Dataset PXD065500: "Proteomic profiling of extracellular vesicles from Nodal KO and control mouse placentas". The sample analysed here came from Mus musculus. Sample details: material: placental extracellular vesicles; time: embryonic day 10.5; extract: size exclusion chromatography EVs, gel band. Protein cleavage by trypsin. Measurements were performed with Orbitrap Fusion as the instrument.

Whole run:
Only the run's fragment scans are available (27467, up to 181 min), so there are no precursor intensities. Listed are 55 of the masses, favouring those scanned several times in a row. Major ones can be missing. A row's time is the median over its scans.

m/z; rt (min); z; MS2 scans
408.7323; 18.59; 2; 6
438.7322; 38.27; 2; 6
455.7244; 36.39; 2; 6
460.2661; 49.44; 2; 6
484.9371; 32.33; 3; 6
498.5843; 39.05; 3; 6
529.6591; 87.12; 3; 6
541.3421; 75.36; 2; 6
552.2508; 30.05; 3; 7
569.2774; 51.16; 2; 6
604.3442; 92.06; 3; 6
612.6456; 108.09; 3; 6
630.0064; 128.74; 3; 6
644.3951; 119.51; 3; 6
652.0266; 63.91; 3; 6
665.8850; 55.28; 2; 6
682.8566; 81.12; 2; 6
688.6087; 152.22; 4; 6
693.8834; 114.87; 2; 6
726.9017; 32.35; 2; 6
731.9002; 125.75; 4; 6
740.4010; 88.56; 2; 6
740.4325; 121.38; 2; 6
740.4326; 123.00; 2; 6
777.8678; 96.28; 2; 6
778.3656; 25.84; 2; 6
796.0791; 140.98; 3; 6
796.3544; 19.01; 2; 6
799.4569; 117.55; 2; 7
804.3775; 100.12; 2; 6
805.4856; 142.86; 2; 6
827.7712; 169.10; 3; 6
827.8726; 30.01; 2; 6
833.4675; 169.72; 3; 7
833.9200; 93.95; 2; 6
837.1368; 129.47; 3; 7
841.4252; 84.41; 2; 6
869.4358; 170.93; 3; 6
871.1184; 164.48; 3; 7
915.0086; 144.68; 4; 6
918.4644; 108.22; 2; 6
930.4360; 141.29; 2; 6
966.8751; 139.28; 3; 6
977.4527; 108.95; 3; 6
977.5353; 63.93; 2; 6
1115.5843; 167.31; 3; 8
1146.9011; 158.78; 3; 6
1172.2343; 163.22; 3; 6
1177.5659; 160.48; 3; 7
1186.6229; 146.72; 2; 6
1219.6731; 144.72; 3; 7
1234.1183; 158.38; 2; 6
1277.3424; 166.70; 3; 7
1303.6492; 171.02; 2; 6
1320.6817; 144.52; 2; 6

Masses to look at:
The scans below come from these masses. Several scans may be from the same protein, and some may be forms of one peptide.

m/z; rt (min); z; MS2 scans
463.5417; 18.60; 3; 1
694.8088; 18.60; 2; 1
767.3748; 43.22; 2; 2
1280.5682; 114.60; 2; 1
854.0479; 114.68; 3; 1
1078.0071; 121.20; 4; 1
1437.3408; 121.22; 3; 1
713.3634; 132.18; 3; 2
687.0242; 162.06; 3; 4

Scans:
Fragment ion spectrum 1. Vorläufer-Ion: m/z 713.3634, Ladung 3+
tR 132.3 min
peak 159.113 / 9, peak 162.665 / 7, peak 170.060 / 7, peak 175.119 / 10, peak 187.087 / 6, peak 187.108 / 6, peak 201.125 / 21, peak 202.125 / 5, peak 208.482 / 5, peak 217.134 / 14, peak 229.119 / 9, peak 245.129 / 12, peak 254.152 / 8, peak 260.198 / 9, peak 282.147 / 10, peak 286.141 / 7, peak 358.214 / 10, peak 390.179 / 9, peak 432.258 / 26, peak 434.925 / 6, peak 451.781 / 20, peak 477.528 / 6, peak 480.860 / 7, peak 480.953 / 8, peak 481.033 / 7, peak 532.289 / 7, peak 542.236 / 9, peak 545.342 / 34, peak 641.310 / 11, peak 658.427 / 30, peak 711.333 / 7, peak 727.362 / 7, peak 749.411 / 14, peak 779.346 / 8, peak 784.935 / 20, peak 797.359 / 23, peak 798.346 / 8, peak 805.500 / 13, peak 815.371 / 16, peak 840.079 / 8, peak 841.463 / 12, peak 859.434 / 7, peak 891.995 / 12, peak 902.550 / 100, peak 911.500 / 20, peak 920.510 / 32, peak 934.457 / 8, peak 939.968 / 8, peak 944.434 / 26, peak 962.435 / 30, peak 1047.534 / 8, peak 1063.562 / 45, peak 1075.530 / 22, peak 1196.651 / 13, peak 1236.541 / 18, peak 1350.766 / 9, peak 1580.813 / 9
Proposed sequence: HFQEVSSFLC[+58.0055]PFLLSVAR (prob. 90%)
Fragment assignments:
internal VS-CO: 159.11
y(1): 175.12
internal VS: 187.11
internal LS: 201.13
internal LS isotope: 202.13
internal PF-CO: 217.13
internal EV: 229.12
internal PF: 245.13
internal PFL: 358.21
y(4): 432.26
y(8)^2+: 451.78
y(9)^2+: 532.29
b(4): 542.24
y(5): 545.34
b(5): 641.31
y(6): 658.43
b(6)-NH3: 711.33
y(13)^2+: 749.41
b(13)^2+: 797.36
b(7)-NH3: 798.35
y(7): 805.50
b(7): 815.37
y(8): 902.55
a(8): 934.46
b(8)-H2O: 944.43
b(8): 962.44
a(9): 1047.53
y(9): 1063.56
b(9): 1075.53
b(10): 1236.54

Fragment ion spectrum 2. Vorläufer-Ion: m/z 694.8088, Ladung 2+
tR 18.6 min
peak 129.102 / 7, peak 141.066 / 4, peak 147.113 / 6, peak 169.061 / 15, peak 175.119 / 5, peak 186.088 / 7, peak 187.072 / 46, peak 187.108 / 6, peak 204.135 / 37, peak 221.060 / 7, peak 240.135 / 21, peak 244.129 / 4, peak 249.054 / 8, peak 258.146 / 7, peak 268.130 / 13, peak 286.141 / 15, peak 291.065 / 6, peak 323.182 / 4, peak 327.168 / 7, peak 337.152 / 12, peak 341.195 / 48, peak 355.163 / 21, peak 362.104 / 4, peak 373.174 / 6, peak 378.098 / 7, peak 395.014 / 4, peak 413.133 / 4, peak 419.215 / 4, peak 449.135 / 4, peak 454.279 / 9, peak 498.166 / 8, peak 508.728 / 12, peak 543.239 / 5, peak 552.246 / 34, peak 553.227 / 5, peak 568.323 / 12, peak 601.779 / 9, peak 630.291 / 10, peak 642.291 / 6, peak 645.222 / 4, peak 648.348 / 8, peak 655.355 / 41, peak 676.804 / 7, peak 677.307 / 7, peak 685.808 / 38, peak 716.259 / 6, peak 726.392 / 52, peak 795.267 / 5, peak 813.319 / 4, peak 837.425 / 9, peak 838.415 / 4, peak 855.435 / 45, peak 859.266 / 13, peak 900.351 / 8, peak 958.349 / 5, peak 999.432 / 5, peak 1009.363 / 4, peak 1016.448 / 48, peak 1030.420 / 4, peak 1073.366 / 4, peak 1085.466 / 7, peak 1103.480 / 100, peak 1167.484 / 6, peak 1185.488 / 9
Proposed sequence: EGVSC[+58.0055]EASNIHGK (prob. 90%)
Fragment assignments:
y(1)-H2O: 129.10
y(1): 147.11
b(2)-H2O: 169.06
b(2): 187.07
y(2)-NH3: 187.11
y(2): 204.14
internal SC[+58.0055]-CO: 221.06
internal GVS: 244.13
internal SC[+58.0055]: 249.05
a(3): 258.15
b(3)-H2O: 268.13
b(3): 286.14
internal C[+58.0055]E: 291.07
y(3)-H2O: 323.18
y(3): 341.20
b(4)-H2O: 355.16
internal C[+58.0055]EA: 362.10
b(4): 373.17
internal SC[+58.0055]E: 378.10
y(8)-H2O^2+: 419.22
internal SC[+58.0055]EA: 449.14
y(4): 454.28
y(9)^2+: 508.73
y(10)-H2O^2+: 543.24
y(10)^2+: 552.25
y(5): 568.32
y(11)^2+: 601.78
y(12)^2+: 630.29
b(6)-H2O: 645.22
y(6): 655.36
precursor-H2O^2+: 685.81
b(7)-H2O: 716.26
y(7): 726.39
y(8)-H2O: 837.43
y(8)-NH3: 838.42
y(8): 855.44
y(9)-NH3: 999.43
y(9): 1016.45
b(10)-H2O: 1030.42
y(10)-H2O: 1085.47
y(10): 1103.48
b(11)-H2O: 1167.48
b(11): 1185.49

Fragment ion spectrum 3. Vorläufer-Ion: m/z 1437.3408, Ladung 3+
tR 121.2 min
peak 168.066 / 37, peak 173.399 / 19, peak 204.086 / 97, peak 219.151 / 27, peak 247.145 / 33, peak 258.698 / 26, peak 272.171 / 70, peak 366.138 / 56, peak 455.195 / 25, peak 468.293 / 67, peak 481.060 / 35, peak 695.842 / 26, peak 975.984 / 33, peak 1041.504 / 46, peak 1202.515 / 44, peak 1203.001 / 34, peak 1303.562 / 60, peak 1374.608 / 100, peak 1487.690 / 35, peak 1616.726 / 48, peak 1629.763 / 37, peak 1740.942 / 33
Proposed sequence: VFATPEDTEVSPNKGTLSVMDQFAQEIATC[+58.0055]SSNNGNPVPR via the M+1 peak (prob. 60%) / something unlisted (prob. 40%)
Fragment assignments:
a(2): 219.15
b(2): 247.15
y(2): 272.17
y(4): 468.29
y(10): 1041.50
y(11): 1202.52
y(12): 1303.56
y(13): 1374.61
y(14): 1487.69
y(15): 1616.73

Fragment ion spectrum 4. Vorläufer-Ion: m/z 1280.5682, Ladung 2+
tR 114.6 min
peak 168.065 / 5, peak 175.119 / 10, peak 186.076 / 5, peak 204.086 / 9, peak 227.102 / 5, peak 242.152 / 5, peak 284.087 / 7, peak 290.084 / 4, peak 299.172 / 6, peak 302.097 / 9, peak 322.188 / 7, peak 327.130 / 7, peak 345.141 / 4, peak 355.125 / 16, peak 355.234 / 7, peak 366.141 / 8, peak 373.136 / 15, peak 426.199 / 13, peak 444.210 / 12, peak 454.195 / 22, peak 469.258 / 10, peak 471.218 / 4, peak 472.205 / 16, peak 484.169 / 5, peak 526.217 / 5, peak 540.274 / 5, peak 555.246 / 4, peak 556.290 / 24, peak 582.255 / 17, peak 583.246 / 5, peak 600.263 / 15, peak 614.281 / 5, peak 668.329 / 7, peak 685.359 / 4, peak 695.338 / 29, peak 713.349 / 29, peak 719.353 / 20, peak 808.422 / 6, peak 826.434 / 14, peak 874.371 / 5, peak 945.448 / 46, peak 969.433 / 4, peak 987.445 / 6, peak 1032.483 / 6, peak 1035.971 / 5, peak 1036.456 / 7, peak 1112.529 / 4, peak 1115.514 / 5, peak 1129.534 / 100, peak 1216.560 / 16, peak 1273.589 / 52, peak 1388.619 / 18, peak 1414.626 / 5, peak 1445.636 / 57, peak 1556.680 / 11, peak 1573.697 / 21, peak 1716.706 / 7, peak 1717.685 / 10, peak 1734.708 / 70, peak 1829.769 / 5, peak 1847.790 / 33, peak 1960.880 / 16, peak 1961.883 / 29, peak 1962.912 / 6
Proposed sequence: EGDAVQLLC[+58.0055]QGDGSPSPEYSFFR (prob. 90%)
Fragment assignments:
y(1): 175.12
internal PE: 227.10
internal QL: 242.15
b(3)-H2O: 284.09
internal C[+58.0055]Q: 290.08
internal AVQ: 299.17
b(3): 302.10
y(2): 322.19
a(4): 345.14
b(4)-H2O: 355.13
internal QLL: 355.23
b(4): 373.14
a(5): 444.21
b(5)-H2O: 454.20
y(3): 469.26
b(5): 472.21
y(4): 556.29
b(6)-H2O: 582.26
b(6): 600.26
a(7): 685.36
b(7)-H2O: 695.34
b(7): 713.35
y(5): 719.35
b(8)-H2O: 808.42
b(8): 826.43
y(7): 945.45
b(9)-H2O: 969.43
b(9): 987.45
y(8): 1032.48
y(18)-H2O^2+: 1035.97
y(18)-NH3^2+: 1036.46
b(10): 1115.51
y(9): 1129.53
y(10): 1216.56
y(11): 1273.59
y(12): 1388.62
y(13): 1445.64
y(14)-NH3: 1556.68
y(14): 1573.70
y(15)-H2O: 1716.71
y(15)-NH3: 1717.69
y(15): 1734.71
y(16)-H2O: 1829.77
y(16): 1847.79
y(17): 1960.88
y(17) isotope: 1961.88
y(17) 2nd isotope: 1962.91

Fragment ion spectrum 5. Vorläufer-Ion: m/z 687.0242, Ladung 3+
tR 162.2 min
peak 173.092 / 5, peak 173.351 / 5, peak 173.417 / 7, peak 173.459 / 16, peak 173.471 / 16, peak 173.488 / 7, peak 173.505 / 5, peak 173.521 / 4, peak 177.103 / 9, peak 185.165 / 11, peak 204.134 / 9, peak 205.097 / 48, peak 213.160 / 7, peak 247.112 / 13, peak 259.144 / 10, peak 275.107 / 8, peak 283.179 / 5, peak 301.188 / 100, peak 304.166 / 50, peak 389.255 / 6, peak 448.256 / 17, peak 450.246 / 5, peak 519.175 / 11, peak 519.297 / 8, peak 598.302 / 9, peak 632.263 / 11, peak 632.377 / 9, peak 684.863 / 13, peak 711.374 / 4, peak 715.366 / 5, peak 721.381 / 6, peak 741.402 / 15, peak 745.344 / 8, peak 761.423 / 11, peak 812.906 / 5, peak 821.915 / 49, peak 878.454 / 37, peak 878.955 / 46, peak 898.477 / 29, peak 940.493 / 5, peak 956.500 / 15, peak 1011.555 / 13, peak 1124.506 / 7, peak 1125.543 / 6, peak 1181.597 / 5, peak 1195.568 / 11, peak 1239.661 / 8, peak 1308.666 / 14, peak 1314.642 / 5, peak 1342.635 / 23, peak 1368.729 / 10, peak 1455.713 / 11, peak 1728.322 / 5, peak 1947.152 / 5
Proposed sequence: FGVIC[+58.0055]LEDLIHEIAFPGK (prob. 90%)
Fragment assignments:
a(2): 177.10
internal VI-CO: 185.17
y(2): 204.13
b(2): 205.10
internal VI: 213.16
internal IC[+58.0055]-CO: 247.11
internal IC[+58.0055]: 275.11
y(3)-H2O: 283.18
y(3): 301.19
b(3): 304.17
y(4): 448.26
internal C[+58.0055]LED: 519.18
y(5): 519.30
y(6): 632.38
y(12)^2+: 684.86
y(13)^2+: 741.40
y(7): 761.42
y(14)-H2O^2+: 812.91
y(14)^2+: 821.92
y(15)^2+: 878.45
y(15)^2+ isotope: 878.96
y(8): 898.48
y(17)^2+: 956.50
y(9): 1011.56
y(12): 1368.73

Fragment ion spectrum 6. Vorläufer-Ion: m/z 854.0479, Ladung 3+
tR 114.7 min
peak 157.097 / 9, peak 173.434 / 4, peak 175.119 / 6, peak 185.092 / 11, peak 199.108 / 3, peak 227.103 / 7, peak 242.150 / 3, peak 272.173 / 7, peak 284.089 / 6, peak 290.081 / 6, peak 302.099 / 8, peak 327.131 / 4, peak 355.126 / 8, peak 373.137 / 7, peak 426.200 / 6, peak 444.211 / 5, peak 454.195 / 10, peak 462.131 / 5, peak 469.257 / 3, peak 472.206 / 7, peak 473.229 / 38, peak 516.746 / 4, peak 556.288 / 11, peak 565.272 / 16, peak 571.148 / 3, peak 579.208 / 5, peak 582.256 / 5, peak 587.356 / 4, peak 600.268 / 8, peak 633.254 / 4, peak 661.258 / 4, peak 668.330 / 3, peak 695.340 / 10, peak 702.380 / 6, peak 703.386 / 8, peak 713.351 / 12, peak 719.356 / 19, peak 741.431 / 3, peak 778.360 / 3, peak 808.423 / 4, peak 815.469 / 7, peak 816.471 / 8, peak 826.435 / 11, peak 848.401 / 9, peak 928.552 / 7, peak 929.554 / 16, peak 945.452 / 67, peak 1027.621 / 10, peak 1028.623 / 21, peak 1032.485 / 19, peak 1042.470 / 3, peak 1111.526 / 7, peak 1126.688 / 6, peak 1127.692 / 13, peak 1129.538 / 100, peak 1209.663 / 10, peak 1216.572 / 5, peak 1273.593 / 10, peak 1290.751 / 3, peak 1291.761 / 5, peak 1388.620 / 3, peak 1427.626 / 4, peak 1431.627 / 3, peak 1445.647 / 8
The same neutral mass as scan 4, in a different charge state and at about the same time. Shared peaks include scan 4's y(5), y(7), y(8), y(9), y(10), y(11), y(12) and y(13).
Proposed sequence: EGDAVQLLC[+58.0055]QGDGSPSPEYSFFR (prob. 90%)
Fragment assignments:
internal SP-CO: 157.10
y(1): 175.12
internal SP: 185.09
internal PE-CO: 199.11
internal PE: 227.10
internal QL: 242.15
b(3)-H2O: 284.09
internal C[+58.0055]Q: 290.08
b(3): 302.10
b(4)-H2O: 355.13
b(4): 373.14
a(5): 444.21
b(5)-H2O: 454.20
internal C[+58.0055]QGD: 462.13
y(3): 469.26
b(5): 472.21
y(7)^2+: 473.23
y(8)^2+: 516.75
y(4): 556.29
y(9)^2+: 565.27
b(6)-H2O: 582.26
b(6): 600.27
b(7)-H2O: 695.34
b(7): 713.35
y(5): 719.36
b(8)-H2O: 808.42
b(8): 826.44
y(6): 848.40
y(7): 945.45
y(8): 1032.49
y(9)-H2O: 1111.53
y(9): 1129.54
y(10): 1216.57
y(11): 1273.59
y(12): 1388.62
y(13)-H2O: 1427.63
b(14): 1431.63
y(13): 1445.65
Likely also present: DGENYVVLLDTTLPR [z=2] - y(2) 272.17, b(5) 579.21, y(5) 587.36, y(6) 702.38, y(7) 815.47, y(8) 928.55, y(9) 1027.62, y(10) 1126.69

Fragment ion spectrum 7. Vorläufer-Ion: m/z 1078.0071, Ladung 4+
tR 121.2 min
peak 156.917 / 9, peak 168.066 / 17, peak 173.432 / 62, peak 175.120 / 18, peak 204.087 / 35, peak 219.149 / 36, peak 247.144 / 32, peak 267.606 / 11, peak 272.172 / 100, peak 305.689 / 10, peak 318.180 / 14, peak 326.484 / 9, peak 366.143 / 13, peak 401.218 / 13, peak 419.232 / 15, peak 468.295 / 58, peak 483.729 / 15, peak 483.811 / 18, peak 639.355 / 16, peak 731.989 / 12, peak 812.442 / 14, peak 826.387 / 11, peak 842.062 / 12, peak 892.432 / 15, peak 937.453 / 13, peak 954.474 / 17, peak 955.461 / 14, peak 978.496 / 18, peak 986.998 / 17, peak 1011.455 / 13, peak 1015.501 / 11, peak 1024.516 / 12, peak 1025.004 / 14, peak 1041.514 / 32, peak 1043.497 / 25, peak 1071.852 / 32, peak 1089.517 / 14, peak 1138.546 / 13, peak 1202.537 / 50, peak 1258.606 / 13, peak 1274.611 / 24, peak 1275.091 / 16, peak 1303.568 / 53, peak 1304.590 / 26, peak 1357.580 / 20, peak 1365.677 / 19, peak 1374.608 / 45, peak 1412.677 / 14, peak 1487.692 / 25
Proposed sequence: VFATPEDTEVSPNKGTLSVMDQFAQEIATC[+58.0055]SSNNGNPVPR (prob. 90%)
Fragment assignments:
y(1): 175.12
a(2): 219.15
b(2): 247.14
y(2): 272.17
b(3): 318.18
b(4)-H2O: 401.22
b(4): 419.23
y(4): 468.30
y(6): 639.36
b(18)^2+: 937.45
y(9): 954.47
y(9) isotope: 955.46
b(19)-NH3^2+: 978.50
b(19)^2+: 987.00
y(10): 1041.51
b(20)-H2O^2+: 1043.50
b(10): 1089.52
y(11): 1202.54
b(24)-NH3^2+: 1274.61
b(24)-NH3^2+ isotope: 1275.09
y(12): 1303.57
y(12) isotope: 1304.59
y(13)-NH3: 1357.58
y(13): 1374.61
y(14): 1487.69

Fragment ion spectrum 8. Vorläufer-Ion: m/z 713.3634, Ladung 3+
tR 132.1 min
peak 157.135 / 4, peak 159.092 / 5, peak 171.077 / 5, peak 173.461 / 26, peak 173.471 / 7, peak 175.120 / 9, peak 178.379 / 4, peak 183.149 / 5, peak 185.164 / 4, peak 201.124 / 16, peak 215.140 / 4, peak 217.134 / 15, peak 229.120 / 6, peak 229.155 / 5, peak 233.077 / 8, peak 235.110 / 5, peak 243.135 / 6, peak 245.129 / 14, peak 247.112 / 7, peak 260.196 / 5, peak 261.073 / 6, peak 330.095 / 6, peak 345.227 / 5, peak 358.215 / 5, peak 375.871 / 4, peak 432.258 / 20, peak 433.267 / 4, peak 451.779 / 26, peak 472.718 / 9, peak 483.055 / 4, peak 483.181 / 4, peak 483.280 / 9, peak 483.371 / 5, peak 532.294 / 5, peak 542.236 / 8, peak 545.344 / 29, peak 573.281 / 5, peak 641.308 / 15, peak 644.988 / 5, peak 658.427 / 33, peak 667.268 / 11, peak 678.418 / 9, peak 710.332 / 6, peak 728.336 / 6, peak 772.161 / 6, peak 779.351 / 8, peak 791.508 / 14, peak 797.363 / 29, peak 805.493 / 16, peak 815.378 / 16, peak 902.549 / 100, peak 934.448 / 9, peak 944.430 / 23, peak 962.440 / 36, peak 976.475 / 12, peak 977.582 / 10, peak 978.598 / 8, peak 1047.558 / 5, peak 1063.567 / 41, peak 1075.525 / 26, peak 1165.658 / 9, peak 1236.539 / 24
The same precursor as scan 1 and at about the same time. Recurring here: that scan's y(1), y(4), y(5), y(6), y(7), y(8), y(8)^2+ and y(9).
Proposed sequence: HFQEVSSFLC[+58.0055]PFLLSVAR (prob. 90%)
Fragment assignments:
y(1): 175.12
internal LS: 201.12
internal PF-CO: 217.13
internal EV: 229.12
internal SF: 235.11
internal PF: 245.13
y(3): 345.23
internal PFL: 358.22
y(4): 432.26
y(4) isotope: 433.27
y(8)^2+: 451.78
b(8)-H2O^2+: 472.72
b(4): 542.24
y(5): 545.34
b(5): 641.31
y(6): 658.43
b(6)-H2O: 710.33
b(6): 728.34
y(7): 805.49
b(7): 815.38
y(8): 902.55
a(8): 934.45
b(8)-H2O: 944.43
b(8): 962.44
y(9): 1063.57
b(9): 1075.53
b(10): 1236.54

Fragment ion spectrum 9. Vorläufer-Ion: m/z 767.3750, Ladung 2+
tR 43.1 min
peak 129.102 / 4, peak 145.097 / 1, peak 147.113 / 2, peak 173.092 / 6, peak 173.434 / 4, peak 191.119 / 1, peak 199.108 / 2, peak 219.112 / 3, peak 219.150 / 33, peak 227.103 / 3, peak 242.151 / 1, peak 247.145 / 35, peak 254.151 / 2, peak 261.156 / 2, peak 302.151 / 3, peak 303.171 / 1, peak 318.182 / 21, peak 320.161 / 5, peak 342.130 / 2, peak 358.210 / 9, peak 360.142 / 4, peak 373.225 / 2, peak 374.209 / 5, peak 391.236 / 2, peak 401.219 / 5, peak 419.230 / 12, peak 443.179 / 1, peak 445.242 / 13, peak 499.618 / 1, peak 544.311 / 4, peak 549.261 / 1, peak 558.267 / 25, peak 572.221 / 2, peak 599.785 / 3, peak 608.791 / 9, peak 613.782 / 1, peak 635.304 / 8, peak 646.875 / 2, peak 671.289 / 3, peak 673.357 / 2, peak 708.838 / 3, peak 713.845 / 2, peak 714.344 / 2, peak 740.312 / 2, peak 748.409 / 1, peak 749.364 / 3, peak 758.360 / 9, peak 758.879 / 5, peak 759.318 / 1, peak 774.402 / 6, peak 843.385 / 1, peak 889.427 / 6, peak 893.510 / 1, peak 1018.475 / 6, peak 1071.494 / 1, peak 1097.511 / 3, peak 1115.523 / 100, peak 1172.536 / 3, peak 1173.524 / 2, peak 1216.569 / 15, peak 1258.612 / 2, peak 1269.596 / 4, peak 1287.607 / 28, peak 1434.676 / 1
Against scan 7, this peptide measures about 2775.26 Da lighter. Shared peaks include scan 7's b(2), b(3) and b(4).
Proposed sequence: VFATPEDTEVSPNK (prob. 99%)
Fragment assignments:
y(1)-H2O: 129.10
internal AT-CO: 145.10
y(1): 147.11
internal AT: 173.09
internal FA-CO: 191.12
internal TP: 199.11
internal FA: 219.11
a(2): 219.15
internal PE: 227.10
b(2): 247.15
y(2): 261.16
internal FAT-H2O: 302.15
b(3): 318.18
internal FAT: 320.16
internal PED: 342.13
y(3): 358.21
a(4): 391.24
b(4)-H2O: 401.22
b(4): 419.23
internal TPED: 443.18
y(4): 445.24
y(5): 544.31
y(10)-H2O^2+: 549.26
y(10)^2+: 558.27
internal PEDTE: 572.22
y(11)-H2O^2+: 599.79
y(11)^2+: 608.79
y(12)-H2O^2+: 635.30
internal PEDTEV: 671.29
y(6): 673.36
y(13)-H2O^2+: 708.84
y(7): 774.40
b(8)-H2O: 843.39
y(8): 889.43
y(9): 1018.48
b(10)-H2O: 1071.49
y(10)-H2O: 1097.51
y(10): 1115.52
y(11): 1216.57
y(12)-H2O: 1269.60
y(12): 1287.61
y(13): 1434.68

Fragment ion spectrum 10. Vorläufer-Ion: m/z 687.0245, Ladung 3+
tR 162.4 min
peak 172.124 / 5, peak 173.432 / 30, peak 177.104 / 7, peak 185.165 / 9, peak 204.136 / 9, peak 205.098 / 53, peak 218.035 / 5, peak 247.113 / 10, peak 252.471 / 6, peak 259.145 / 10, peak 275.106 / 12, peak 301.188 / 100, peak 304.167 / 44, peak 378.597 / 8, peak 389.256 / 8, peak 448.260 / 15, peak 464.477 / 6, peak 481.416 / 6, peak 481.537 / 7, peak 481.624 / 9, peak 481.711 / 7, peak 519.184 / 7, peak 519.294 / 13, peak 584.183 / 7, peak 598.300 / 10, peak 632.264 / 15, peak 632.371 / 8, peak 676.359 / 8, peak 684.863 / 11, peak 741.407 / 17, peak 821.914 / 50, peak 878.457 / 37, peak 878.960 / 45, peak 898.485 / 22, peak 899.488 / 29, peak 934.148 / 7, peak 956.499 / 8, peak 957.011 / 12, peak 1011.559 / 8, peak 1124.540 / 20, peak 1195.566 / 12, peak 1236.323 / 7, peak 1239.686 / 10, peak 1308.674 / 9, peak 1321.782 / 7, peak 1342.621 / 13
The same precursor as scan 5 and at about the same time. Shared peaks include that scan's y(6), y(8), y(9), y(12)^2+, y(13)^2+, y(14)^2+, y(15)^2+ and y(17)^2+.
Proposed sequence: FGVIC[+58.0055]LEDLIHEIAFPGK (prob. 90%)
Fragment assignments:
a(2): 177.10
y(2): 204.14
b(2): 205.10
internal IC[+58.0055]-CO: 247.11
internal IC[+58.0055]: 275.11
y(3): 301.19
b(3): 304.17
y(4): 448.26
internal C[+58.0055]LED: 519.18
y(5): 519.29
y(6): 632.37
y(12)-NH3^2+: 676.36
y(12)^2+: 684.86
y(13)^2+: 741.41
y(14)^2+: 821.91
y(15)^2+: 878.46
y(15)^2+ isotope: 878.96
y(8): 898.49
y(17)^2+: 956.50
y(17)^2+ isotope: 957.01
y(9): 1011.56
y(11): 1239.69

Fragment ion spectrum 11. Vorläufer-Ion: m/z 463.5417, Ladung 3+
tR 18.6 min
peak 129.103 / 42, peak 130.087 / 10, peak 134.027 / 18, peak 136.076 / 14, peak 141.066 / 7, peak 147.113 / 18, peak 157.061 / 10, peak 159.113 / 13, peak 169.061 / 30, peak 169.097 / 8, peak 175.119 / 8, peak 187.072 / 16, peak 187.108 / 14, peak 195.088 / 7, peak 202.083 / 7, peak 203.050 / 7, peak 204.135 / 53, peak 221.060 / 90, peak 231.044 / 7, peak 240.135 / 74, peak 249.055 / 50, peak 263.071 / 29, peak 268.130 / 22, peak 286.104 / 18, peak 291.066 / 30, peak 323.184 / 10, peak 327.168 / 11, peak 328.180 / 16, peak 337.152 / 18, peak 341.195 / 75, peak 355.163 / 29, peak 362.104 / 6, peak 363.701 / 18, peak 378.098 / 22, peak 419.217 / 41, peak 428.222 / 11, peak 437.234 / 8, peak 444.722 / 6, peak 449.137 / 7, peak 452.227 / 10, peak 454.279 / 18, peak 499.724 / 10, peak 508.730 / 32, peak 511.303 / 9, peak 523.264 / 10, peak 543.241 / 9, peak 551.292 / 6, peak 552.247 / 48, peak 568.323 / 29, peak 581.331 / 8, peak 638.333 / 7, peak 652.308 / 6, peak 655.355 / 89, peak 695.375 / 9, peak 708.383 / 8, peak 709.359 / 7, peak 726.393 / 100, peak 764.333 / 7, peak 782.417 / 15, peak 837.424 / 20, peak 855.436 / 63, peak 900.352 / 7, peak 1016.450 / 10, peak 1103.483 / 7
Same neutral mass as scan 2, in a different charge state and at about the same time. Recurring here: that scan's y(5), y(6), y(7), y(8), y(9), y(9)^2+, y(10) and y(10)^2+.
Proposed sequence: EGVSC[+58.0055]EASNIHGK (prob. 90%)
Fragment assignments:
y(1)-H2O: 129.10
y(1)-NH3: 130.09
y(1): 147.11
b(2)-H2O: 169.06
b(2): 187.07
y(2)-NH3: 187.11
internal HG: 195.09
internal SN: 202.08
y(2): 204.14
internal SC[+58.0055]-CO: 221.06
internal SC[+58.0055]-H2O: 231.04
internal SC[+58.0055]: 249.06
internal C[+58.0055]E-CO: 263.07
b(3)-H2O: 268.13
internal C[+58.0055]E: 291.07
y(3)-H2O: 323.18
y(6)^2+: 328.18
y(3): 341.20
b(4)-H2O: 355.16
internal C[+58.0055]EA: 362.10
y(7)^2+: 363.70
internal SC[+58.0055]E: 378.10
y(8)-H2O^2+: 419.22
y(8)^2+: 428.22
internal SC[+58.0055]EA: 449.14
internal SNIH: 452.23
y(4): 454.28
y(9)-H2O^2+: 499.72
y(9)^2+: 508.73
y(10)-H2O^2+: 543.24
y(5)-NH3: 551.29
y(10)^2+: 552.25
y(5): 568.32
y(6)-NH3: 638.33
y(6): 655.36
y(7)-H2O: 708.38
y(7)-NH3: 709.36
y(7): 726.39
y(8)-H2O: 837.42
y(8): 855.44
y(9): 1016.45
y(10): 1103.48

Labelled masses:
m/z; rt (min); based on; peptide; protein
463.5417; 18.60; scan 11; EGVSC[+58.0055]EASNIHGK; Bcam
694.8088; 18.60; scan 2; EGVSC[+58.0055]EASNIHGK; Bcam
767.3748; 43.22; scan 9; VFATPEDTEVSPNK; Bcam
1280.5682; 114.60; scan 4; EGDAVQLLC[+58.0055]QGDGSPSPEYSFFR; Bcam
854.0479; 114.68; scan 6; EGDAVQLLC[+58.0055]QGDGSPSPEYSFFR; Bcam
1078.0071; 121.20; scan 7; VFATPEDTEVSPNKGTLSVMDQFAQEIATC[+58.0055]SSNNGNPVPR; Bcam
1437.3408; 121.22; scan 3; VFATPEDTEVSPNKGTLSVMDQFAQEIATC[+58.0055]SSNNGNPVPR via the M+1 peak (uncertain); Bcam, if the peptide is right
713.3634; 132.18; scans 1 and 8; HFQEVSSFLC[+58.0055]PFLLSVAR; Rpl7l1
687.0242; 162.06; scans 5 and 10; FGVIC[+58.0055]LEDLIHEIAFPGK; Rpl7l1

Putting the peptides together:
- Scans 1, 5, 8 and 10: 2 peptides of Large ribosomal subunit protein uL30-like 1 (Rpl7l1, Q9D8M4). These scans cover residues 180-215 of its 246 residues.
- Scans 2, 4, 6, 7, 9 and 11: 4 peptides of Basal cell adhesion molecule (Bcam, Q9R069). These scans cover residues 136-175, 276-298 and 512-524 of its 622 residues. Scan 3 may belong here too.